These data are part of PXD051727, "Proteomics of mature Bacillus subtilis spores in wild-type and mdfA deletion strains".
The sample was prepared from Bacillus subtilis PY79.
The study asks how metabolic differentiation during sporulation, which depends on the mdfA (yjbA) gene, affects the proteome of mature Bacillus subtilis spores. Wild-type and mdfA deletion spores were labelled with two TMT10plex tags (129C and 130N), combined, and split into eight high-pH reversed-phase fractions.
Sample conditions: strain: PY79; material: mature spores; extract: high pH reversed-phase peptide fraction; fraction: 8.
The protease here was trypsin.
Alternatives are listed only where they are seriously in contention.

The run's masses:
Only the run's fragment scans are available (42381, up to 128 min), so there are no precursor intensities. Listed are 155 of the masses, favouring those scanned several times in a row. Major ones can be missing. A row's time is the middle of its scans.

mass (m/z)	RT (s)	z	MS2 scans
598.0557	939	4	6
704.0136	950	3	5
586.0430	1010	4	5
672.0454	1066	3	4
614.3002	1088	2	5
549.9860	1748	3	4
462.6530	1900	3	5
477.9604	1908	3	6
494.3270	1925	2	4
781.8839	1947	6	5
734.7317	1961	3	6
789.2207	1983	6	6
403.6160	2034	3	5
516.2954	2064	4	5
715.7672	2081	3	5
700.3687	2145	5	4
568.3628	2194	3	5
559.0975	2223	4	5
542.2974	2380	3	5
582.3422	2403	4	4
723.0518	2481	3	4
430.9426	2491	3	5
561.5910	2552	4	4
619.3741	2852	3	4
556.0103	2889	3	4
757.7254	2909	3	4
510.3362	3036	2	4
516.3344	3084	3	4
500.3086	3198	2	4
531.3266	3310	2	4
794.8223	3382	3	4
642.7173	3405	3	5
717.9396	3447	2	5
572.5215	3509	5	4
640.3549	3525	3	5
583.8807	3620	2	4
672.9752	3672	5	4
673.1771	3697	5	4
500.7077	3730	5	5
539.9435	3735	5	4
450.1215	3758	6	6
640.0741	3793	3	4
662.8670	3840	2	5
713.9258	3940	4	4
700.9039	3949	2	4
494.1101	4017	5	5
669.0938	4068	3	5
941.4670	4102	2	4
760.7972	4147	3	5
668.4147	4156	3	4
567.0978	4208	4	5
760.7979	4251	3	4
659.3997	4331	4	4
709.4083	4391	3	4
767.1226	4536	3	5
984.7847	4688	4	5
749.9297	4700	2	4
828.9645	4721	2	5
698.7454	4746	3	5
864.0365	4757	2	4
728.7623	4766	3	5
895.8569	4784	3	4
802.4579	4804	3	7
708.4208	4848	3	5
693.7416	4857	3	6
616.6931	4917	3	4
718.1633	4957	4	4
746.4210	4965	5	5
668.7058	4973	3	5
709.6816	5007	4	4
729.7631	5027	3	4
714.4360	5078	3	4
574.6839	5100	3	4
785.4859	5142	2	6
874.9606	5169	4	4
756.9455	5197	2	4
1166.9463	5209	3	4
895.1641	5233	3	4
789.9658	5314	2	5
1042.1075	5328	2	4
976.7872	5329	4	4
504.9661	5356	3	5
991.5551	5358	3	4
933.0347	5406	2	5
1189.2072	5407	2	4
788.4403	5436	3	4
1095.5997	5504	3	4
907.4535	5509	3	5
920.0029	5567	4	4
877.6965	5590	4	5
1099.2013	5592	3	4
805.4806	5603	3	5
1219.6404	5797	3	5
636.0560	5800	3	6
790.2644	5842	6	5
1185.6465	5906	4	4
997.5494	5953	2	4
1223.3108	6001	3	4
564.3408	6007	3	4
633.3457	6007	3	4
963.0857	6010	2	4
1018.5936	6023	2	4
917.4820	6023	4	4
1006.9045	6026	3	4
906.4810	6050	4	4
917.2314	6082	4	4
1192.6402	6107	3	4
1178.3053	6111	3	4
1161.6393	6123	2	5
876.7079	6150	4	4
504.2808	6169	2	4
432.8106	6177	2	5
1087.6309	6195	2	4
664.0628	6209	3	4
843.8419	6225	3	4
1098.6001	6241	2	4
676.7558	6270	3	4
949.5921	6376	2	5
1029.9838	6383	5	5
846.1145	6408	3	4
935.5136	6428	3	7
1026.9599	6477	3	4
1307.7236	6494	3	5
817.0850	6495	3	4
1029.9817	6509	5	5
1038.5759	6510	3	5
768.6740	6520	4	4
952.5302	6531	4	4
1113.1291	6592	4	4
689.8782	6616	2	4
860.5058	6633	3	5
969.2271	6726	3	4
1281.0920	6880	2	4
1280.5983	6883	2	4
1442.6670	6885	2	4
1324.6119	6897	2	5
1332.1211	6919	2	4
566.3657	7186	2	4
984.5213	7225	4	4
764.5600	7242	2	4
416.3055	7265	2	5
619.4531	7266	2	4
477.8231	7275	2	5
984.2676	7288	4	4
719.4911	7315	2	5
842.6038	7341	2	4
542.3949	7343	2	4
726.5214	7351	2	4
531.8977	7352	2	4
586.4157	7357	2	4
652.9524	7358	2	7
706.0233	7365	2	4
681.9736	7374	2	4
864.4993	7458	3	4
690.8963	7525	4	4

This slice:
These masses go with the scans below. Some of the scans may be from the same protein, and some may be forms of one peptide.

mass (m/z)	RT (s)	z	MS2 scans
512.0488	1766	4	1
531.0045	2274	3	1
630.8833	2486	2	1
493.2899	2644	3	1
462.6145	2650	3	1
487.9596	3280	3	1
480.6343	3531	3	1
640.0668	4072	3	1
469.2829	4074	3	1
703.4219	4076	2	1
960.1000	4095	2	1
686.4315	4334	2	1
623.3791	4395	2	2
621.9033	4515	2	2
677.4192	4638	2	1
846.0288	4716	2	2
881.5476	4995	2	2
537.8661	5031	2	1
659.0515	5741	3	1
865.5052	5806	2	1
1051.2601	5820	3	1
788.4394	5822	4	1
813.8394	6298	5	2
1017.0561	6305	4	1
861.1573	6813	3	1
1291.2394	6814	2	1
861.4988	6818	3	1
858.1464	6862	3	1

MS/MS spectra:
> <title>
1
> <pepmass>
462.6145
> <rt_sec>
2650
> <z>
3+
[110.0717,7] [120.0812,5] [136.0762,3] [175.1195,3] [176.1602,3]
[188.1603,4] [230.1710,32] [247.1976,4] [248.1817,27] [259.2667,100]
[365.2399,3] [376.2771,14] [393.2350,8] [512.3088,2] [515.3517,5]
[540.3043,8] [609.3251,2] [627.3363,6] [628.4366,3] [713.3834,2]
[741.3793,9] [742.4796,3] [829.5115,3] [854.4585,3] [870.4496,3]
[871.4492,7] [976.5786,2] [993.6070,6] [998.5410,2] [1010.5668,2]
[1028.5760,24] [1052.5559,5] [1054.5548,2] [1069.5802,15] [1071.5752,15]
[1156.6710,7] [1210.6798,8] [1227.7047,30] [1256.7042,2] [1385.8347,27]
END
Fragment ions: whole tag 230.1710; precursor 1385.8347; y1 376.2771; b4 741.3793; b1 393.2350; b2 540.3043; y6 993.6070; b3 627.3363; immonium F 120.0812; y2-NH3 515.3517; a1 365.2399; y4-NH3 742.4796; immonium Y 136.0762; b5 854.4585; y5-NH3 829.5115; y3-NH3 628.4366; y6-NH3 976.5786; b3-H2O 609.3251; a4 713.3834; a2 512.3088; b6 1010.5668
Sequence: [+229.1629]-YFSNLRK[+229.1629]
How sure: very high
Not ruled out: none

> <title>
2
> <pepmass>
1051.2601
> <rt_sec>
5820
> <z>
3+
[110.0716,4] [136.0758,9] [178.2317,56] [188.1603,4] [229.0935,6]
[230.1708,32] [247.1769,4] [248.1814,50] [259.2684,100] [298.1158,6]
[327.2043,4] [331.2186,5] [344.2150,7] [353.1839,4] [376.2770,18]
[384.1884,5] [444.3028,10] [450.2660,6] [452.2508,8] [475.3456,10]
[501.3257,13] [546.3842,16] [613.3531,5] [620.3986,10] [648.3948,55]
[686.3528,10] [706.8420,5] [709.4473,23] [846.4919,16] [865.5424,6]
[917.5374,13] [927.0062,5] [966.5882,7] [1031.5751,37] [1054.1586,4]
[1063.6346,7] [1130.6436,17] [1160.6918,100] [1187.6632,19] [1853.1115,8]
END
Fragment ions: y9 1160.6918; b4 648.3948; b8 1031.5751; whole tag 230.1708; y4 709.4473; b10 1187.6632; y1 376.2770; b9 1130.6436; b6 846.4919; y3 546.3842; b3 501.3257; b7 917.5374; b2 444.3028; y2 475.3456; a4 620.3986; immonium Y 136.0758; internal-PPTGV 452.2508; y8 1063.6346; y7 966.5882; internal-NN 229.0935; y6 865.5424; internal-PTAN 384.1884; b1 331.2186; internal-PPTG 353.1839
Sequence: [+229.1629]-TIGFPTANVGLNNSYIVPPTGVYAVK[+229.1629] at M+1
How sure: high
Not ruled out: none

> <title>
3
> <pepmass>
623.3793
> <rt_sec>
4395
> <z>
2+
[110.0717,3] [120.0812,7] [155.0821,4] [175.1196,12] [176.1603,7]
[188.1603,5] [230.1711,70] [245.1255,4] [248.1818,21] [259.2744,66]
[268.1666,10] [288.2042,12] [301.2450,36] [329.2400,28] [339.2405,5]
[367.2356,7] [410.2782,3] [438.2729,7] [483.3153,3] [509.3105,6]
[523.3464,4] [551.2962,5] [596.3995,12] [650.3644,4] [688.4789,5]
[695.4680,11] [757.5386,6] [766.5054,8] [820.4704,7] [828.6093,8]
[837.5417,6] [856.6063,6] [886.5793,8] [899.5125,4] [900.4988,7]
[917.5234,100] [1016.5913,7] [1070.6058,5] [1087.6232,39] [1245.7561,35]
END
Fragment ions: y9 917.5234; whole tag 230.1711; a1 301.2450; precursor 1245.7561; b1 329.2400; b4 596.3995; y1 175.1196; b5 695.4680; internal-PGL 268.1666; b6 766.5054; y9-NH3 900.4988; immonium F 120.0812; internal-PGLV 367.2356; internal-PGLVA 438.2729; y8 820.4704; internal-PGLVAA 509.3105; b7 837.5417; y5 551.2962; y9-H2O 899.5125; internal-PG 155.0821; y6 650.3644; y2-NH3 245.1255; b3 483.3153
Sequence: [+229.1629]-VPGLVAAFSR
How sure: very high
Not ruled out: none

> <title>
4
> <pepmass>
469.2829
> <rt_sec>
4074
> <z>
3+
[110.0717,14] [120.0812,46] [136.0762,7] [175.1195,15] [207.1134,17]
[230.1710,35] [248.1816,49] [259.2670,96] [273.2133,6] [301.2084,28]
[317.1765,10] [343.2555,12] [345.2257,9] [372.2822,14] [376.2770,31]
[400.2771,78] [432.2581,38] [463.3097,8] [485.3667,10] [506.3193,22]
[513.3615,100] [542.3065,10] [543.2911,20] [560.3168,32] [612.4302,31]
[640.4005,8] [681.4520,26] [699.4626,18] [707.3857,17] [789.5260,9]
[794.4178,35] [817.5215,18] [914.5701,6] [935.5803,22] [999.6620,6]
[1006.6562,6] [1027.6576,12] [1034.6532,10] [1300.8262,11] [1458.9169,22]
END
Fragment ions: b3 513.3615; b2 400.2771; immonium F 120.0812; y4 432.2581; whole tag 230.1710; y7 794.4178; y5 560.3168; b4 612.4302; b1 301.2084; b5-H2O 681.4520; y5-NH3 543.2911; b5 699.4626; y6 707.3857; y1 175.1195; a2 372.2822; y5-H2O 542.3065; a3 485.3667; y3 345.2257; a1 273.2133
Sequence: [+229.1629]-AVLVSFQSGLR
How sure: very high
Not ruled out: none

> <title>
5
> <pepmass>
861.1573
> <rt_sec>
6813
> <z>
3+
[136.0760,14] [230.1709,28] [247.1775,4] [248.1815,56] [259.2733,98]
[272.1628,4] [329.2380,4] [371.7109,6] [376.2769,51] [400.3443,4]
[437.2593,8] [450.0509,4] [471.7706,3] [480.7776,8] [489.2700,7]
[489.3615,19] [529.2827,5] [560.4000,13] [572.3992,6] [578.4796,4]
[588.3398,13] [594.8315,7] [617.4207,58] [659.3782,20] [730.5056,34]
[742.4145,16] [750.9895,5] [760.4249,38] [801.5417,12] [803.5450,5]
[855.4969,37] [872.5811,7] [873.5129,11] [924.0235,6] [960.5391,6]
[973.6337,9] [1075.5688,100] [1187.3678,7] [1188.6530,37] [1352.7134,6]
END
Fragment ions: b8 1075.5688; y4 617.4207; y1 376.2769; b5 760.4249; b9 1188.6530; y5 730.5056; whole tag 230.1709; b4 659.3782; y2 489.3615; b5-H2O 742.4145; immonium Y 136.0760; y3 560.4000; b3 588.3398; y6 801.5417; b6 873.5129; y8 973.6337; y7 872.5811; b2 489.2700; b7 960.5391; b1 329.2380; internal-VAT 272.1628
Sequence: [+229.1629]-VC[+57.0215]VATLSDIYSGITAAIGALK[+229.1629]
How sure: very high
Not ruled out: none

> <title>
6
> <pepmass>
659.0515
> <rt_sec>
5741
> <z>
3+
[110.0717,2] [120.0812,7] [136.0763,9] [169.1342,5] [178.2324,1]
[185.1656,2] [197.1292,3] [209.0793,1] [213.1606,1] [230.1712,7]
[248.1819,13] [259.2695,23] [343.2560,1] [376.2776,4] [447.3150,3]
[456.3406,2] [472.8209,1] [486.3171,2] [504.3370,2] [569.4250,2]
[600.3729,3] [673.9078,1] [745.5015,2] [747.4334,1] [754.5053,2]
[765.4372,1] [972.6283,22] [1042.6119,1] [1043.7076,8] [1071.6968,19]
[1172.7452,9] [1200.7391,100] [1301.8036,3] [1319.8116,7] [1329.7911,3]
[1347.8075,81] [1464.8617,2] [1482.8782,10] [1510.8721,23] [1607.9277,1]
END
Fragment ions: no assignments
Sequence: no reliable match

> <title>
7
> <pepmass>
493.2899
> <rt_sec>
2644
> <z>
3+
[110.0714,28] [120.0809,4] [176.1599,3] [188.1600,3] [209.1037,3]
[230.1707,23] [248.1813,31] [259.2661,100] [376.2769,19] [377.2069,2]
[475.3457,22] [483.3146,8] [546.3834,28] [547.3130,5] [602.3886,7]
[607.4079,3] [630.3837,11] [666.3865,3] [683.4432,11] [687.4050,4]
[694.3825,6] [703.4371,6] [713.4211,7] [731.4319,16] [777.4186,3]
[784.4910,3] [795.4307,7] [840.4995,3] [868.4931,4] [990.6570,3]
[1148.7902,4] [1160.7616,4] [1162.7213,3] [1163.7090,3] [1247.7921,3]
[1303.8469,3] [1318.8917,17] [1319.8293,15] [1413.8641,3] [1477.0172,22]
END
Fragment ions: y3 546.3834; immonium H 110.0714; whole tag 230.1707; y2 475.3457; y1 376.2769; b5-CH4SO 731.4319; b4-CH4SO 630.3837; y4 683.4432; b3-CH4SO 483.3146; b5 795.4307; b4 694.3825; b3 547.3130; immonium F 120.0809; b6-CH4SO 868.4931; y5 784.4910; b5-H2O 777.4186; a4 666.3865; b1 377.2069
Sequence: [+229.1629]-M[+15.9949]LGFTHAVK[+229.1629]
How sure: very high
Not ruled out: none

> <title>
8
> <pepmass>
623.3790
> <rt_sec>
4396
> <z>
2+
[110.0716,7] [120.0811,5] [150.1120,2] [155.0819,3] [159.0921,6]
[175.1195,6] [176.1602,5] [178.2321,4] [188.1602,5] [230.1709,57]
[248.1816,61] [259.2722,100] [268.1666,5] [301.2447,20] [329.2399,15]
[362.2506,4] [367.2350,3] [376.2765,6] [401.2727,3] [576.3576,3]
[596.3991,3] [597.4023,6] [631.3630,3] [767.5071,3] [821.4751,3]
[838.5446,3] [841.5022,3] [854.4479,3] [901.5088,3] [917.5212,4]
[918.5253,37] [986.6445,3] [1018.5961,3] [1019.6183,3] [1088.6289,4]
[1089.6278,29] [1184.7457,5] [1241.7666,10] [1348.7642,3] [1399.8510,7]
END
The same precursor as scan 3 and at about the same time. Recurring here: scan 3's b1, b4, y1 and y9.
Fragment ions: whole tag 230.1709; a1 301.2447; b1 329.2399; y1 175.1195; immonium F 120.0811; y9 917.5212; b4 596.3991
Sequence: [+229.1629]-VPGLVAAFSR
How sure: high
Not ruled out: none

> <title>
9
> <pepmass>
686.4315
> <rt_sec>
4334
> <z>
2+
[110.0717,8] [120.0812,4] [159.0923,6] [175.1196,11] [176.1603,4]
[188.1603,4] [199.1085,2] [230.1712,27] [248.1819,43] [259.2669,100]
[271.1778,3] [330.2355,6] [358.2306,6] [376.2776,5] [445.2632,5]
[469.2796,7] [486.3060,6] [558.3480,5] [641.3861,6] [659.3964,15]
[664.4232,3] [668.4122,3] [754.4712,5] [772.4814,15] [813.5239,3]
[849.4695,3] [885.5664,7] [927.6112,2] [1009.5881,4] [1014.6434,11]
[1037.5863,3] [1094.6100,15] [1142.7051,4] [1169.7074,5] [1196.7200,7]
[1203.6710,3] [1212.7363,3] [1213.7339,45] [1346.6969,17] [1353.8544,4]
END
Fragment ions: whole tag 230.1712; b5 772.4814; b4 659.3964; y1 175.1196; b6 885.5664; y4-NH3 469.2796; b1 358.2306; y4 486.3060; a1 330.2355; b4-H2O 641.3861; b2 445.2632; b5-H2O 754.4712; b3 558.3480; y7 813.5239; y2-NH3 271.1778
Sequence: [+229.1629]-QSLTLIPTLR at M+1
How sure: very high
Not ruled out: none

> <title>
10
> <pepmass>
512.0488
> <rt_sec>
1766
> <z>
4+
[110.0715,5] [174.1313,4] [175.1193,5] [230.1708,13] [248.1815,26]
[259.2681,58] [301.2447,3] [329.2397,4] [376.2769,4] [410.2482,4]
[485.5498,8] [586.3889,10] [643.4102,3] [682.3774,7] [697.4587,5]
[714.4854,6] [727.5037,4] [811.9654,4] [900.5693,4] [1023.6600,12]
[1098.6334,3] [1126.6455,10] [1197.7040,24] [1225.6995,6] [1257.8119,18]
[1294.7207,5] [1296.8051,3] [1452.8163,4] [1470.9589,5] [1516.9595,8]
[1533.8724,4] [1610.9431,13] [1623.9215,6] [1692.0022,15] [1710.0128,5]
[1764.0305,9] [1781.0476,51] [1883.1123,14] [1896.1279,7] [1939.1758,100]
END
Fragment ions: no assignments
Sequence: no peptide assigned

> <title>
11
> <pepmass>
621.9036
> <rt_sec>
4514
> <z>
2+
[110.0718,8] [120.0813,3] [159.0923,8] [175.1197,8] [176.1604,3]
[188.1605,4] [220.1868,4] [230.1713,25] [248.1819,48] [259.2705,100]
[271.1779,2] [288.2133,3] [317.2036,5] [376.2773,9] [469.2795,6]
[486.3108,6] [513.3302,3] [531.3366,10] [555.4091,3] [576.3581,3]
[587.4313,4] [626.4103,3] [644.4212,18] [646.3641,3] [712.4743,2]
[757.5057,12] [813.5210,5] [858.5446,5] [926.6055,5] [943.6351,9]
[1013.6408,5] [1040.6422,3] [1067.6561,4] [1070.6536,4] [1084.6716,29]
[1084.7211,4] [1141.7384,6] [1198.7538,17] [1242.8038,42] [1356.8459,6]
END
Fragment ions: precursor 1242.8038; whole tag 230.1713; b4 644.4212; b5 757.5057; b3 531.3366; y1 175.1197; y4-NH3 469.2795; y4 486.3108; y8 926.6055; y7 813.5210; b1 317.2036; b3-H2O 513.3302; b4-H2O 626.4103; y6 712.4743; y2-NH3 271.1779
Sequence: [+229.1629]-SLTLIPTLR
How sure: very high
Not ruled out: none

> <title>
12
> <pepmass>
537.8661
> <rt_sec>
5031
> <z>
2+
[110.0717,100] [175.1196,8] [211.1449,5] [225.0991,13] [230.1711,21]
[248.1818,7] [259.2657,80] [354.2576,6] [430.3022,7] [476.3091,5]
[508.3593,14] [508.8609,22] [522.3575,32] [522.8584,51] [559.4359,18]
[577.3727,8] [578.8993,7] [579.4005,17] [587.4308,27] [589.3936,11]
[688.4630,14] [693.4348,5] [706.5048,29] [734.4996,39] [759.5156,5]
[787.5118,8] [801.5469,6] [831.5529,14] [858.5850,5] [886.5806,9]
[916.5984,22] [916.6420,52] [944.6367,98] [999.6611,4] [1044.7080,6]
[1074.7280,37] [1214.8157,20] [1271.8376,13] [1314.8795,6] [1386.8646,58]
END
Fragment ions: precursor 1074.7280; whole tag 230.1711; b4 688.4630; b3 589.3936; y1 175.1196; b5 801.5469; b2 476.3091
Sequence: [+229.1629]-FVLVLVR
How sure: high
Not ruled out: none

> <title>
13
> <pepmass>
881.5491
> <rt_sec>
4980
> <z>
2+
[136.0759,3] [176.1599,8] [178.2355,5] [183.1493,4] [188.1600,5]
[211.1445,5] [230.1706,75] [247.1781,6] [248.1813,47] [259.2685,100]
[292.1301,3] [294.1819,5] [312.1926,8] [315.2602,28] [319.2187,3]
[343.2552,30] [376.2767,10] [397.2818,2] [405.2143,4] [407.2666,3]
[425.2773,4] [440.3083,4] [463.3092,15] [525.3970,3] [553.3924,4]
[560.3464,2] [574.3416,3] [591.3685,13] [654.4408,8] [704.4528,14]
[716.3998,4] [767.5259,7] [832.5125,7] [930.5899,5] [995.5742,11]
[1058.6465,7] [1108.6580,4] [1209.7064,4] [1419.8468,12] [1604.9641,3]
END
Fragment ions: whole tag 230.1706; b1 343.2552; a1 315.2602; y2 463.3092; y4 704.4528; y3 591.3685; y10 1419.8468; y6 995.5742; y1 376.2767; internal-PLT 312.1926; b4 654.4408; y5 832.5125; b5 767.5259; b7 1058.6465; b6 930.5899; internal-PLT-H2O 294.1819; y7 1108.6580; b3 553.3924; y8 1209.7064; internal-LYQ 405.2143; b2 440.3083; internal-PLTL 425.2773; internal-PLTLYQ 716.3998; y3-NH3 574.3416; a3 525.3970; immonium Y 136.0759
Sequence: [+229.1629]-LPLTLYQIQSK[+229.1629]
How sure: very high
Not ruled out: none

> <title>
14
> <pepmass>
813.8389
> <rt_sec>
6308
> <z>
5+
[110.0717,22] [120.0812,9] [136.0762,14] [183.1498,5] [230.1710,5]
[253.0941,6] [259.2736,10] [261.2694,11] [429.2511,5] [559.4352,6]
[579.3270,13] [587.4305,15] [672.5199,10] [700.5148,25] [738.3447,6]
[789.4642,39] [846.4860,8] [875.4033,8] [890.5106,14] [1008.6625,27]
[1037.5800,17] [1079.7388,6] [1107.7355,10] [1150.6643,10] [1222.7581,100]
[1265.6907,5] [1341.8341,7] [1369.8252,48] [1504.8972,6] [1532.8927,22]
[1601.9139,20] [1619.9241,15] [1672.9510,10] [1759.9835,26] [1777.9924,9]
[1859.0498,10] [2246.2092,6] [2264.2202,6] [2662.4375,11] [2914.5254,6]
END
Fragment ions: b7 1222.7581; b8 1369.8252; y7 789.4642; b5 1008.6625; b12-H2O 1759.9835; b2 700.5148; immonium H 110.0717; b9 1532.8927; b10-H2O 1601.9139; y9 1037.5800; b1 587.4305; b10 1619.9241; y8 890.5106; immonium Y 136.0762; y5 579.3270; b20 2662.4375; b6 1107.7355; b11-H2O 1672.9510; b13-H2O 1859.0498; a2 672.5199; y10 1150.6643; immonium F 120.0812; b12 1777.9924; a8 1341.8341; a9 1504.8972; internal-DH 253.0941; b16 2264.2202; b22 2914.5254; b16-H2O 2246.2092; a6 1079.7388; a1 559.4352; y11 1265.6907; internal-PIFA 429.2511; whole tag 230.1710
Sequence: [+229.1629]-K[+229.1629]LPPNVDFYSASVYHSLGIDHDLFTPIFAVSR at M+1
How sure: very high
Not ruled out: none

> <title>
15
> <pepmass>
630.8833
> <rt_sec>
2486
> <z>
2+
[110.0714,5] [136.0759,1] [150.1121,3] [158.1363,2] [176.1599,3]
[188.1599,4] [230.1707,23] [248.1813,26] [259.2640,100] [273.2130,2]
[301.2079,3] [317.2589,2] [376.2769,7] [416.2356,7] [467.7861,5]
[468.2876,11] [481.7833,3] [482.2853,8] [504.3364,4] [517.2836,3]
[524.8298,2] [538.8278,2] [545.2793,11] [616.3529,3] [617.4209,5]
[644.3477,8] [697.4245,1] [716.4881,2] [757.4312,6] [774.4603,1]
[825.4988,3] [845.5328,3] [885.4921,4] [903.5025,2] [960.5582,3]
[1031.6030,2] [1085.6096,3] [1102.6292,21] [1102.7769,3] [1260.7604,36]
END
Fragment ions: precursor 1260.7604; whole tag 230.1707; b3 545.2793; b4 644.3477; b2 416.2356; y1 376.2769; b5 757.4312; y3 617.4209; b6 885.4921; y2 504.3364; y6 960.5582; y5 845.5328; b1 301.2079; a3 517.2836; a4 616.3529; y4 716.4881; a1 273.2130
Sequence: [+229.1629]-ADEVLQK[+229.1629]
How sure: very high
Not ruled out: none

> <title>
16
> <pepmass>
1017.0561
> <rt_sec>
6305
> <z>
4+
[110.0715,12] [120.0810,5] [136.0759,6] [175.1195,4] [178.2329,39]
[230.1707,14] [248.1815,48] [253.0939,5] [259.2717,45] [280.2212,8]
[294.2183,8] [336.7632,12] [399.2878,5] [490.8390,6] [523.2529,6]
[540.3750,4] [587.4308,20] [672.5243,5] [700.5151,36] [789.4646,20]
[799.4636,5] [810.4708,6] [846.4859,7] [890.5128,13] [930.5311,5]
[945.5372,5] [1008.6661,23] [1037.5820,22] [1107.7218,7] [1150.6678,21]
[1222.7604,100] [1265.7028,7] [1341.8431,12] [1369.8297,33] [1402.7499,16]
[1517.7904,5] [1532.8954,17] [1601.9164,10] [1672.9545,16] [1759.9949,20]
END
Fragment ions: b7 1222.7604; b2 700.5151; b8 1369.8297; b5 1008.6661; y9 1037.5820; y10 1150.6678; b1 587.4308; b12-H2O 1759.9949; y7 789.4646; b9 1532.8954; b11-H2O 1672.9545; y12 1402.7499; whole tag 230.1707; y8 890.5128; immonium H 110.0715; a8 1341.8431; b10-H2O 1601.9164; b1++ 294.2183; y11 1265.7028; internal-PPNVD 523.2529; b10++ 810.4708; immonium Y 136.0759; y13 1517.7904; immonium F 120.0810; a2 672.5243; b13-NH3++ 930.5311; b3++ 399.2878; internal-DH 253.0939; y1 175.1195
Sequence: [+229.1629]-K[+229.1629]LPPNVDFYSASVYHSLGIDHDLFTPIFAVSR at M+1
How sure: high
Not ruled out: none

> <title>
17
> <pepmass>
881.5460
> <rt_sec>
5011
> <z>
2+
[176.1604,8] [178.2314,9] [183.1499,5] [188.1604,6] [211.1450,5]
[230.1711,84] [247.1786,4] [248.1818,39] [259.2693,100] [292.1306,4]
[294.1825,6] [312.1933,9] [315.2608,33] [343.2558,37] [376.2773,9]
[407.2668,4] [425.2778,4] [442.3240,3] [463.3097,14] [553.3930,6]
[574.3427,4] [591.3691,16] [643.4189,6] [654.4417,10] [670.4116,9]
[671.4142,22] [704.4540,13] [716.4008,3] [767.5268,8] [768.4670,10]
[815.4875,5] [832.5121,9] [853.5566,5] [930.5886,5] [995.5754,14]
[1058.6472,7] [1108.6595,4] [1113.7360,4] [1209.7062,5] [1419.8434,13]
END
The same precursor as scan 13. Recurring here: scan 13's y2, y3, y4, y5, y6, y7, y8 and y10.
Fragment ions: whole tag 230.1711; b1 343.2558; a1 315.2608; y3 591.3691; y6 995.5754; y2 463.3097; y10 1419.8434; y4 704.4540; b4 654.4417; internal-PLT 312.1933; y5 832.5121; y1 376.2773; b5 767.5268; b7 1058.6472; internal-PLT-H2O 294.1825; b3 553.3930; y5-NH3 815.4875; b6 930.5886; y8 1209.7062; y7 1108.6595; internal-PLTL 425.2778; y3-NH3 574.3427; internal-PLTLYQ 716.4008
Sequence: [+229.1629]-LPLTLYQIQSK[+229.1629]
How sure: very high
Not ruled out: none

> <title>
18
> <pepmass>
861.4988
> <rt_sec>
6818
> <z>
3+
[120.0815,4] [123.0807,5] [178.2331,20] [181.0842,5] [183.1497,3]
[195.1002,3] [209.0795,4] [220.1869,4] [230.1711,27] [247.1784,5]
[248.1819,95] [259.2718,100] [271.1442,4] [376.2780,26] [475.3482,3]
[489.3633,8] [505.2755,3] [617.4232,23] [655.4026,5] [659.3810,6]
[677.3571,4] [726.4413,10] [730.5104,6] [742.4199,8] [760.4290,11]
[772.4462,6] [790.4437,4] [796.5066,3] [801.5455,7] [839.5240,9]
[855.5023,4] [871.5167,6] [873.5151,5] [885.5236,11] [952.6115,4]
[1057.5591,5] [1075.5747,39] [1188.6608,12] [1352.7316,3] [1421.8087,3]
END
Fragment ions: b8 1075.5747; whole tag 230.1711; y1 376.2780; y4 617.4232; b9 1188.6608; b5 760.4290; b5-H2O 742.4199; y2 489.3633; y6 801.5455; y5 730.5104; b4 659.3810; b8-H2O 1057.5591; b6 873.5151
Sequence: [+229.1629]-VC[+57.0215]VATLSDIYSGITAAIGALK[+229.1629] at M+1
How sure: very high
Not ruled out: none

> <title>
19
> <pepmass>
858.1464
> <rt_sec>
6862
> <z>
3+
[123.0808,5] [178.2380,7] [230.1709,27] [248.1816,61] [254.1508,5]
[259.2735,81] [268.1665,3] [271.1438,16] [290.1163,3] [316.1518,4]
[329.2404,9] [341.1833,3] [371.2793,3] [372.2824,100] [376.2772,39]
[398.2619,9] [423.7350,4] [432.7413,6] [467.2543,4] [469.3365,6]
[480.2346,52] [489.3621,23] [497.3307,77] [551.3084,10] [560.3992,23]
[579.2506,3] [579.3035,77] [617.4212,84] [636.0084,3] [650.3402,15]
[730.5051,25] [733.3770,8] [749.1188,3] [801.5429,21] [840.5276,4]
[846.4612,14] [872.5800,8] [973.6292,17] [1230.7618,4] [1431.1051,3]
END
Compared with scan 5, this peptide measures about 9.03 Da lighter. Shared peaks include that scan's y1, y2, y3, y4, y5, y6, y7 and y8. Shifted by that mass: that scan's b2 to 480.2346, b3 to 579.3035, b4 to 650.3402.
Fragment ions: y4 617.4212; b3 579.3035; b2 480.2346; y1 376.2772; whole tag 230.1709; y5 730.5051; y3 560.3992; y2 489.3621; y6 801.5429; y8 973.6292; b4 650.3402; b6-H2O 846.4612; a3 551.3084; b1 329.2404; b5-H2O 733.3770; y7 872.5800; internal-LSD 316.1518; y11 1230.7618
Sequence: [+229.1629]-VC[+47.9847]VATLSDIYSGITAAIGALK[+229.1629]
How sure: high
Not ruled out: none

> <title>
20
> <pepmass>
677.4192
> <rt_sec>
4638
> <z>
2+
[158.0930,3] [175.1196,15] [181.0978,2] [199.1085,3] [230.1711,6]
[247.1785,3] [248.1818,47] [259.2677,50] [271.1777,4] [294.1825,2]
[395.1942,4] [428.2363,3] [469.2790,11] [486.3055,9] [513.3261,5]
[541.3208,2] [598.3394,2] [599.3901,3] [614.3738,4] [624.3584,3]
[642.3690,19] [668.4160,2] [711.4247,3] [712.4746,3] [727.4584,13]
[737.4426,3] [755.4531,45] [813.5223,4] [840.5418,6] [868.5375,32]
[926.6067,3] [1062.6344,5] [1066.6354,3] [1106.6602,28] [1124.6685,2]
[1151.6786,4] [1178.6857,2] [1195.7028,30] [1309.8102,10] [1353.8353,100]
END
Against scan 11, the neutral mass is about 111.03 Da heavier. Shared peaks include scan 11's y1, y4, y6, y7 and y8. Shifted by that mass: that scan's b1 to 428.2363 (b2 here), b3 to 642.3690 (b4 here), b4 to 755.4531 (b5 here), b5 to 868.5375 (b6 here).
Fragment ions: precursor 1353.8353; b5 755.4531; b6 868.5375; b4 642.3690; y1 175.1196; a5 727.4584; y4-NH3 469.2790; y4 486.3055; a6 840.5418; whole tag 230.1711; a3 513.3261; a4 614.3738; y7 813.5223; y2-NH3 271.1777; b8 1066.6354; b2 428.2363; y1-NH3 158.0930; b5-H2O 737.4426; b4-H2O 624.3584; y8 926.6067; y5 599.3901; y6 712.4746; b3 541.3208; precursor-H2O++ 668.4160
Sequence: [+229.1629]-Q[-17.0265]SLTLIPTLR
How sure: moderate
Not ruled out: none

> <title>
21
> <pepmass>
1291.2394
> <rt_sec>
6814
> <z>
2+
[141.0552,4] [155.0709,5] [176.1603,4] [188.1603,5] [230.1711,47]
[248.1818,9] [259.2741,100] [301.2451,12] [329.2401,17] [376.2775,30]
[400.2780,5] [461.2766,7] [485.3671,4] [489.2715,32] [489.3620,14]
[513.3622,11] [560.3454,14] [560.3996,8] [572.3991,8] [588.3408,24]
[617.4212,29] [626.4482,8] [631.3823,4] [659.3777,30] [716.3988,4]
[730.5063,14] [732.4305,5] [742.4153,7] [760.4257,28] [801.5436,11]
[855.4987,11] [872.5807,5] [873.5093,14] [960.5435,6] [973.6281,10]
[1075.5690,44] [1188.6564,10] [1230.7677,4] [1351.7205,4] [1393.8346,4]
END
Same neutral mass as scan 5, at another charge and at about the same time. The peaks in common include that scan's y1, y2, y3, y4, y5, y6, y7 and y8.
Fragment ions: whole tag 230.1711; b8 1075.5690; b2 489.2715; y1 376.2775; b4 659.3777; y4 617.4212; b5 760.4257; b3 588.3408; b1 329.2401; y2 489.3620; y5 730.5063; b6 873.5093; a3 560.3454; a1 301.2451; b6-H2O 855.4987; y6 801.5436; b9 1188.6564; y8 973.6281; y3 560.3996; b5-H2O 742.4153; a2 461.2766; b7 960.5435; a5 732.4305; y7 872.5807; b10 1351.7205; y11 1230.7677; y12 1393.8346; a4 631.3823
Sequence: [+229.1629]-VC[+57.0215]VATLSDIYSGITAAIGALK[+229.1629]
How sure: very high
Not ruled out: none

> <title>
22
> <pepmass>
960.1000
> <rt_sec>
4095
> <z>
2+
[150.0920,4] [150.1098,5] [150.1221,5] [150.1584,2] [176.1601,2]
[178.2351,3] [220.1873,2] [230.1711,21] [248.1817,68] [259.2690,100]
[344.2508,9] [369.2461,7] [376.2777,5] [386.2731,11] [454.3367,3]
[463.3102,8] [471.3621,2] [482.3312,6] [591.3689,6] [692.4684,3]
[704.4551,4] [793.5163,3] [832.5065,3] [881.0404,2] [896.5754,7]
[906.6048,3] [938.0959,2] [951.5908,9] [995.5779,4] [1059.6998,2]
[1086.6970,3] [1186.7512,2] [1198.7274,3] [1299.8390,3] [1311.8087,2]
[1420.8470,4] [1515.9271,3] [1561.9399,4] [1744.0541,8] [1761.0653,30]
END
Fragment ions: whole tag 230.1711; b1 386.2731; y2 463.3102; y3 591.3689; b2-NH3 482.3312; y1 376.2777; y4 704.4551; y6 995.5779; b6-NH3 906.6048; b4-NH3 692.4684; b5-NH3 793.5163; b7 1086.6970; y5 832.5065; a2 471.3621
Sequence: [+229.1629]-RLPLTLYQIQSK[+229.1629] at M+1
How sure: very high
Not ruled out: none

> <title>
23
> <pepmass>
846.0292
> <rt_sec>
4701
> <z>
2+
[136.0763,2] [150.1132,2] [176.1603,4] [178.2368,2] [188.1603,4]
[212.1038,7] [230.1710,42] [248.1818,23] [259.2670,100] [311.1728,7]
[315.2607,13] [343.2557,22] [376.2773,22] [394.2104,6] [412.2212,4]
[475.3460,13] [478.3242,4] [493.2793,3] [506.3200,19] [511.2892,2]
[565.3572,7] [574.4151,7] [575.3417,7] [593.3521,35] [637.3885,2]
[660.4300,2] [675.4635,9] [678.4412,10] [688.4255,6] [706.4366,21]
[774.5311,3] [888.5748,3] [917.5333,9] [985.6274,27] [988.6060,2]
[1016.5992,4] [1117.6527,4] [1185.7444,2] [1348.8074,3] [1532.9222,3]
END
Fragment ions: whole tag 230.1710; b3 593.3521; y7 985.6274; b1 343.2557; y1 376.2773; b4 706.4366; b2 506.3200; a1 315.2607; y2 475.3460; a4 678.4412; y4 675.4635; b6 917.5333; internal-PN 212.1038; internal-PNV 311.1728; y3 574.4151; b3-H2O 575.3417; a3 565.3572; b4-H2O 688.4255; b7 1016.5992; b8 1117.6527; a2 478.3242; internal-SLPN 412.2212; y5 774.5311; y6 888.5748; y10 1348.8074; y9 1185.7444; a7 988.6060; immonium Y 136.0763; internal-PNVTV 511.2892
Sequence: [+229.1629]-LYSLPNVTVVK[+229.1629]
How sure: very high
Not ruled out: none

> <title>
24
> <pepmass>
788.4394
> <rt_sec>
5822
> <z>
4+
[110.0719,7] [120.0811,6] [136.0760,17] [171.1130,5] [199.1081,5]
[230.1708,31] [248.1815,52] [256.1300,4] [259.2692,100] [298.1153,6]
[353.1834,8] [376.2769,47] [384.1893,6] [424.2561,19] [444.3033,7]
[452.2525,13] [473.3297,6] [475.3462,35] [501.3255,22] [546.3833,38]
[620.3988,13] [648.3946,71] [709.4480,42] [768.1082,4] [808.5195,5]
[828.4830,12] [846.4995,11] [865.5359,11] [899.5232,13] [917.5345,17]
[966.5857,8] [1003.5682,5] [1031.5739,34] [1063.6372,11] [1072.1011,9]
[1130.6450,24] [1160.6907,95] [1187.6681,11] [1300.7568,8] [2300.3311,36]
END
Fragment ions: y9 1160.6907; b4 648.3946; y1 376.2769; y4 709.4480; y3 546.3833; y2 475.3462; b8 1031.5739; whole tag 230.1708; b9 1130.6450; b3 501.3255; b7 917.5345; immonium Y 136.0760; b7-H2O 899.5232; a4 620.3988; internal-PPTGV 452.2525; b6-H2O 828.4830; b6 846.4995; y6 865.5359; y8 1063.6372; b10 1187.6681; b11 1300.7568; y7 966.5857; internal-PPTG 353.1834; b2 444.3033; immonium F 120.0811; a3 473.3297; internal-PTAN 384.1893; internal-IG 171.1130; internal-PT 199.1081; y5 808.5195; internal-PTG 256.1300
Sequence: [+229.1629]-TIGFPTANVGLNNSYIVPPTGVYAVK[+229.1629]
How sure: high
Not ruled out: none

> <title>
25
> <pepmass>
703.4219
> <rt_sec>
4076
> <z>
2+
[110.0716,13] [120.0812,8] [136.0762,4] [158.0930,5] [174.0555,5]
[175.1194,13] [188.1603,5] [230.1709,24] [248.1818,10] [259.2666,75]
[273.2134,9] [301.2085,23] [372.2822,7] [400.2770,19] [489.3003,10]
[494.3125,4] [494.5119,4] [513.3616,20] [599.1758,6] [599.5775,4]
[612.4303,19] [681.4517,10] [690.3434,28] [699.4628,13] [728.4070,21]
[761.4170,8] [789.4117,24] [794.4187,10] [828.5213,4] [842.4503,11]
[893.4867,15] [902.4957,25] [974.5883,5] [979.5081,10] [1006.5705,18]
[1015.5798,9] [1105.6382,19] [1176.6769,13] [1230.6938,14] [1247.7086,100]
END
Same neutral mass as scan 4, in a different charge state and at about the same time. Shared peaks include that scan's b1, b2, b3, b4, b5, y1 and y7.
Fragment ions: whole tag 230.1709; b1 301.2085; b3 513.3616; y10 1105.6382; b2 400.2770; b4 612.4303; y9 1006.5705; y8 893.4867; b5 699.4628; y1 175.1194; y7 794.4187; b5-H2O 681.4517; a1 273.2134; immonium F 120.0812; a2 372.2822; y1-NH3 158.0930; b7 974.5883; b6-H2O 828.5213
Sequence: [+229.1629]-AVLVSFQSGLR
How sure: very high
Not ruled out: none

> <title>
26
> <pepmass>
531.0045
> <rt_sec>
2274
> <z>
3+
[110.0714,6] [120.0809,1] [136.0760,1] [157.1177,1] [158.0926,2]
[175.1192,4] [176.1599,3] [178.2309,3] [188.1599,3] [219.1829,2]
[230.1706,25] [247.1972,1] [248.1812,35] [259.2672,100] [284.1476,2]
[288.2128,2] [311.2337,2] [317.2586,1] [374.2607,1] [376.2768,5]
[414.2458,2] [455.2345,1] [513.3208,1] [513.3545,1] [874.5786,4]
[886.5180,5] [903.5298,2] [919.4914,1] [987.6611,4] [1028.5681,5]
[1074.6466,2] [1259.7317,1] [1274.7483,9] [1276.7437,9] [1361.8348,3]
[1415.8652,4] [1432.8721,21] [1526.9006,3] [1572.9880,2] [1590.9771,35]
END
Fragment ions: whole tag 230.1706; b4 874.5786; y1 175.1192; b5 987.6611; y1-NH3 158.0926
Sequence: [+229.1629]-SK[+229.1629]TVILSTGAR
How sure: high
Not ruled out: none

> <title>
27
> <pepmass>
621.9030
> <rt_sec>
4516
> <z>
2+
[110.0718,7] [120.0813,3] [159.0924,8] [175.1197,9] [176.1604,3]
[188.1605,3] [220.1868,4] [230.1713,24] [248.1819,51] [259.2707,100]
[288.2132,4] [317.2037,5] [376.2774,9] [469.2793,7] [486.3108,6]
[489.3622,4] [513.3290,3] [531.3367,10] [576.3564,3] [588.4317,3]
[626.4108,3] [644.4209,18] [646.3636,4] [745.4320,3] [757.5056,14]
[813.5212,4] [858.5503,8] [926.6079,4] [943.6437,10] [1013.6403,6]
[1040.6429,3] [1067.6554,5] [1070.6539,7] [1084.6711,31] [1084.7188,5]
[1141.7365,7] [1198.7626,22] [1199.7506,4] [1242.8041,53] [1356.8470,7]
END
The same precursor as scan 11 and at about the same time. The peaks in common include scan 11's b1, b3, b4, b5, y1, y4, y7 and y8.
Fragment ions: precursor 1242.8041; whole tag 230.1713; b4 644.4209; b5 757.5056; b3 531.3367; y1 175.1197; y4-NH3 469.2793; y4 486.3108; b1 317.2037; y8 926.6079; y7 813.5212; b3-H2O 513.3290; b4-H2O 626.4108
Sequence: [+229.1629]-SLTLIPTLR
How sure: very high
Not ruled out: none

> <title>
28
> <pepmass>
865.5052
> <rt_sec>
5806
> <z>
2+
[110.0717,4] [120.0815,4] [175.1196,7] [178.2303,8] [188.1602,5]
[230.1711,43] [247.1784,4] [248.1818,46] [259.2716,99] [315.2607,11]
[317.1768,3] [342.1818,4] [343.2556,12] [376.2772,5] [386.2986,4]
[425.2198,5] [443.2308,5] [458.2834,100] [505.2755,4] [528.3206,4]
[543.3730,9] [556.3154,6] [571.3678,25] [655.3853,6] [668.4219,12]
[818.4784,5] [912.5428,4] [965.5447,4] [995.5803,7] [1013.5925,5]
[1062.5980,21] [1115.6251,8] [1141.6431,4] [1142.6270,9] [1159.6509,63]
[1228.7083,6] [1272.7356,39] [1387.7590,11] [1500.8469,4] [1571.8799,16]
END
Fragment ions: b2 458.2834; y11 1159.6509; whole tag 230.1711; y12 1272.7356; b3 571.3678; y10 1062.5980; b4 668.4219; b1 343.2556; a1 315.2607; y13 1387.7590; y11-NH3 1142.6270; a3 543.3730; y1 175.1196; b7-H2O 995.5803; internal-PPFTL 556.3154; internal-PPFTLV 655.3853; b7 1013.5925; internal-PPFT 443.2308; y8 818.4784; immonium F 120.0815; y11-H2O 1141.6431; y9 965.5447; internal-PPF 342.1818; y5 505.2755; b6 912.5428
Sequence: [+229.1629]-LDLPPFTLVGATTR
How sure: very high
Not ruled out: none

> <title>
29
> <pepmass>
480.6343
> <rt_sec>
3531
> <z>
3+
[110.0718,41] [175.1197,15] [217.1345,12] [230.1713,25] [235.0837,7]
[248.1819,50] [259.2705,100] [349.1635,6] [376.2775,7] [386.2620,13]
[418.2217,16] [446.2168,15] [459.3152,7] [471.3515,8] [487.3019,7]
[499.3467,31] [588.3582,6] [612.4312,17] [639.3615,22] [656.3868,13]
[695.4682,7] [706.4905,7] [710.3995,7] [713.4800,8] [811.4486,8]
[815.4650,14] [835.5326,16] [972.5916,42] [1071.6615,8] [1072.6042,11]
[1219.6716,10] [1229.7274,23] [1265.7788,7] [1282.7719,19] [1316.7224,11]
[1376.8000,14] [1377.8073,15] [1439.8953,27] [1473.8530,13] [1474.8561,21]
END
Fragment ions: b3 499.3467; precursor 1439.8953; whole tag 230.1713; y5-NH3 639.3615; b4 612.4312; y1 175.1197; b2 386.2620; y5 656.3868; b5 713.4800; y7-NH3 811.4486; a3 471.3515; b5-H2O 695.4682; y6-NH3 710.3995; b10 1265.7788
Sequence: [+229.1629]-VGLLTAPLRDR
How sure: very high
Not ruled out: none

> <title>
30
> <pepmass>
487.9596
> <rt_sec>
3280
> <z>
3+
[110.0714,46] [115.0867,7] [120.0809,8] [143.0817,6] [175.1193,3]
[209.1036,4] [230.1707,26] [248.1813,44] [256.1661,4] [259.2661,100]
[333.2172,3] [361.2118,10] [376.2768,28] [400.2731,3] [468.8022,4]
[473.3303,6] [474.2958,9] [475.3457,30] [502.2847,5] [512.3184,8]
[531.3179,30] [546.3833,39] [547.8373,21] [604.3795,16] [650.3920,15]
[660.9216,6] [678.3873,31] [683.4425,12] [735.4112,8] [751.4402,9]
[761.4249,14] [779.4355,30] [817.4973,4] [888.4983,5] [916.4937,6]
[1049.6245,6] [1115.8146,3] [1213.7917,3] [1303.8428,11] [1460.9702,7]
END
Against scan 7, the neutral mass is about 15.99 Da lighter. Recurring here: scan 7's y1, y2, y3 and y4. Shifted by that mass: that scan's b1 to 361.2118, b3 to 531.3179, b4 to 678.3873, b5 to 779.4355.
Fragment ions: immonium H 110.0714; y3 546.3833; b4 678.3873; y2 475.3457; b5 779.4355; b3 531.3179; y1 376.2768; whole tag 230.1707; a4 650.3920; b5-H2O 761.4249; y4 683.4425; b1 361.2118; a5 751.4402; b2 474.2958; immonium F 120.0809; b6 916.4937; a6 888.4983; internal-HA 209.1036; a1 333.2172
Sequence: [+229.1629]-MLGFTHAVK[+229.1629]
How sure: very high
Not ruled out: none

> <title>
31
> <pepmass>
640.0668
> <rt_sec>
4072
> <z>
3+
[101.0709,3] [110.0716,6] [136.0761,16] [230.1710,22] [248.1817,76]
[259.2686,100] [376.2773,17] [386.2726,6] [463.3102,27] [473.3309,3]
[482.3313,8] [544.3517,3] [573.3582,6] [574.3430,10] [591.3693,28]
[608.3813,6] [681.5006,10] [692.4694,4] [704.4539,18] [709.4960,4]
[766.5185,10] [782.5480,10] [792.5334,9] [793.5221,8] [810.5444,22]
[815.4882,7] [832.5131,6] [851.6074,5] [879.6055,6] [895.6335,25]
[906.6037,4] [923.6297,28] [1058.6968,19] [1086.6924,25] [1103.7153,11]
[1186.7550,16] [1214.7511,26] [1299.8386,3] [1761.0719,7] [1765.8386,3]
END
Relative to scan 13, this peptide measures about 156.09 Da heavier. Shared peaks include that scan's y1, y2, y3, y4 and y5. Shifted by that mass: that scan's b3 to 709.4960 (b4 here), b4 to 810.5444 (b5 here), b5 to 923.6297 (b6 here), b6 to 1086.6924 (b7 here), b7 to 1214.7511 (b8 here).
Fragment ions: b6 923.6297; y3 591.3693; y2 463.3102; b8 1214.7511; a6 895.6335; b7 1086.6924; b5 810.5444; whole tag 230.1710; a7 1058.6968; y4 704.4539; y1 376.2773; a8 1186.7550; immonium Y 136.0761; a4 681.5006; y3-NH3 574.3430; a5 782.5480; b5-H2O 792.5334; b5-NH3 793.5221; b2-NH3 482.3313; y5-NH3 815.4882; y5 832.5131; b1 386.2726; y3-H2O 573.3582; b4 709.4960; b6-NH3 906.6037; b4-NH3 692.4694; immonium Q 101.0709
Sequence: [+229.1629]-RLPLTLYQIQSK[+229.1629]
How sure: very high
Not ruled out: none

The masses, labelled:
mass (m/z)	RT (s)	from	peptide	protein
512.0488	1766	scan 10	unknown	-
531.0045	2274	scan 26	[+229.1629]-SK[+229.1629]TVILSTGAR	ahpF
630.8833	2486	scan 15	[+229.1629]-ADEVLQK[+229.1629]	ahpF
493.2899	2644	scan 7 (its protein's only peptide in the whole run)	[+229.1629]-M[+15.9949]LGFTHAVK[+229.1629]	yfmC (rests on one peptide)
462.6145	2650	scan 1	[+229.1629]-YFSNLRK[+229.1629]	ribC
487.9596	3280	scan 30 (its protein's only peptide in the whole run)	[+229.1629]-MLGFTHAVK[+229.1629]	yfmC (rests on one peptide)
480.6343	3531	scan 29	[+229.1629]-VGLLTAPLRDR	ruvB
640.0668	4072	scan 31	[+229.1629]-RLPLTLYQIQSK[+229.1629]	proS
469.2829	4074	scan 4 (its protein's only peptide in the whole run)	[+229.1629]-AVLVSFQSGLR	ytjP (rests on one peptide)
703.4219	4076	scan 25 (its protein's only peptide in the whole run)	[+229.1629]-AVLVSFQSGLR	ytjP (rests on one peptide)
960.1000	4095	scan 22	[+229.1629]-RLPLTLYQIQSK[+229.1629] at M+1	proS
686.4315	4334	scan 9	[+229.1629]-QSLTLIPTLR at M+1	proS
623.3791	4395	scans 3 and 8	[+229.1629]-VPGLVAAFSR	citZ
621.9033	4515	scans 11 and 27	[+229.1629]-SLTLIPTLR	proS
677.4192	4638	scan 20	[+229.1629]-Q[-17.0265]SLTLIPTLR (uncertain)	proS, if the peptide is right
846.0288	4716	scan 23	[+229.1629]-LYSLPNVTVVK[+229.1629]	ahpF
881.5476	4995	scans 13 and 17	[+229.1629]-LPLTLYQIQSK[+229.1629]	proS
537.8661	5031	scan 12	[+229.1629]-FVLVLVR	proS (or a close relative)
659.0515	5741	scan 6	unknown	-
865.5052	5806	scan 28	[+229.1629]-LDLPPFTLVGATTR	ruvB
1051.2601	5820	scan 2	[+229.1629]-TIGFPTANVGLNNSYIVPPTGVYAVK[+229.1629] at M+1	ribC
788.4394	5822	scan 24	[+229.1629]-TIGFPTANVGLNNSYIVPPTGVYAVK[+229.1629]	ribC
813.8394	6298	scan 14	[+229.1629]-K[+229.1629]LPPNVDFYSASVYHSLGIDHDLFTPIFAVSR at M+1	citZ
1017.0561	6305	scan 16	[+229.1629]-K[+229.1629]LPPNVDFYSASVYHSLGIDHDLFTPIFAVSR at M+1	citZ
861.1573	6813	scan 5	[+229.1629]-VC[+57.0215]VATLSDIYSGITAAIGALK[+229.1629]	citZ
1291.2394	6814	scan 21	[+229.1629]-VC[+57.0215]VATLSDIYSGITAAIGALK[+229.1629]	citZ
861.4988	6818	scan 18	[+229.1629]-VC[+57.0215]VATLSDIYSGITAAIGALK[+229.1629] at M+1	citZ
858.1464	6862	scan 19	[+229.1629]-VC[+47.9847]VATLSDIYSGITAAIGALK[+229.1629]	citZ

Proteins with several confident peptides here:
- Scans 1, 2 and 24: 2 peptides of Bifunctional riboflavin kinase/FMN adenylyltransferase (ribC, P54575). These scans cover residues 205-230 and 310-316 of its 316 residues.
- Scans 3, 5, 8, 14, 16, 18, 19 and 21: 3 peptides of Citrate synthase 2 (citZ, P39120). These scans cover residues 127-136, 194-214 and 302-333 of its 372 residues.
- Scans 9, 11, 12, 13, 17, 22, 27 and 31: 5 peptides of Proline--tRNA ligase (proS, O31755). These scans cover residues 3-12, 127-138 and 289-295 of its 564 residues. 1 of the peptides could also come from a close relative. Scan 20 may belong here too.
- Scans 15, 23 and 26: 3 peptides of NADH dehydrogenase (ahpF, P42974). These scans cover residues 307-317, 384-390 and 392-402 of its 509 residues.
- Scans 28 and 29: 2 peptides of Holliday junction branch migration complex subunit RuvB (ruvB, O32055). These scans cover residues 148-172 of its 334 residues.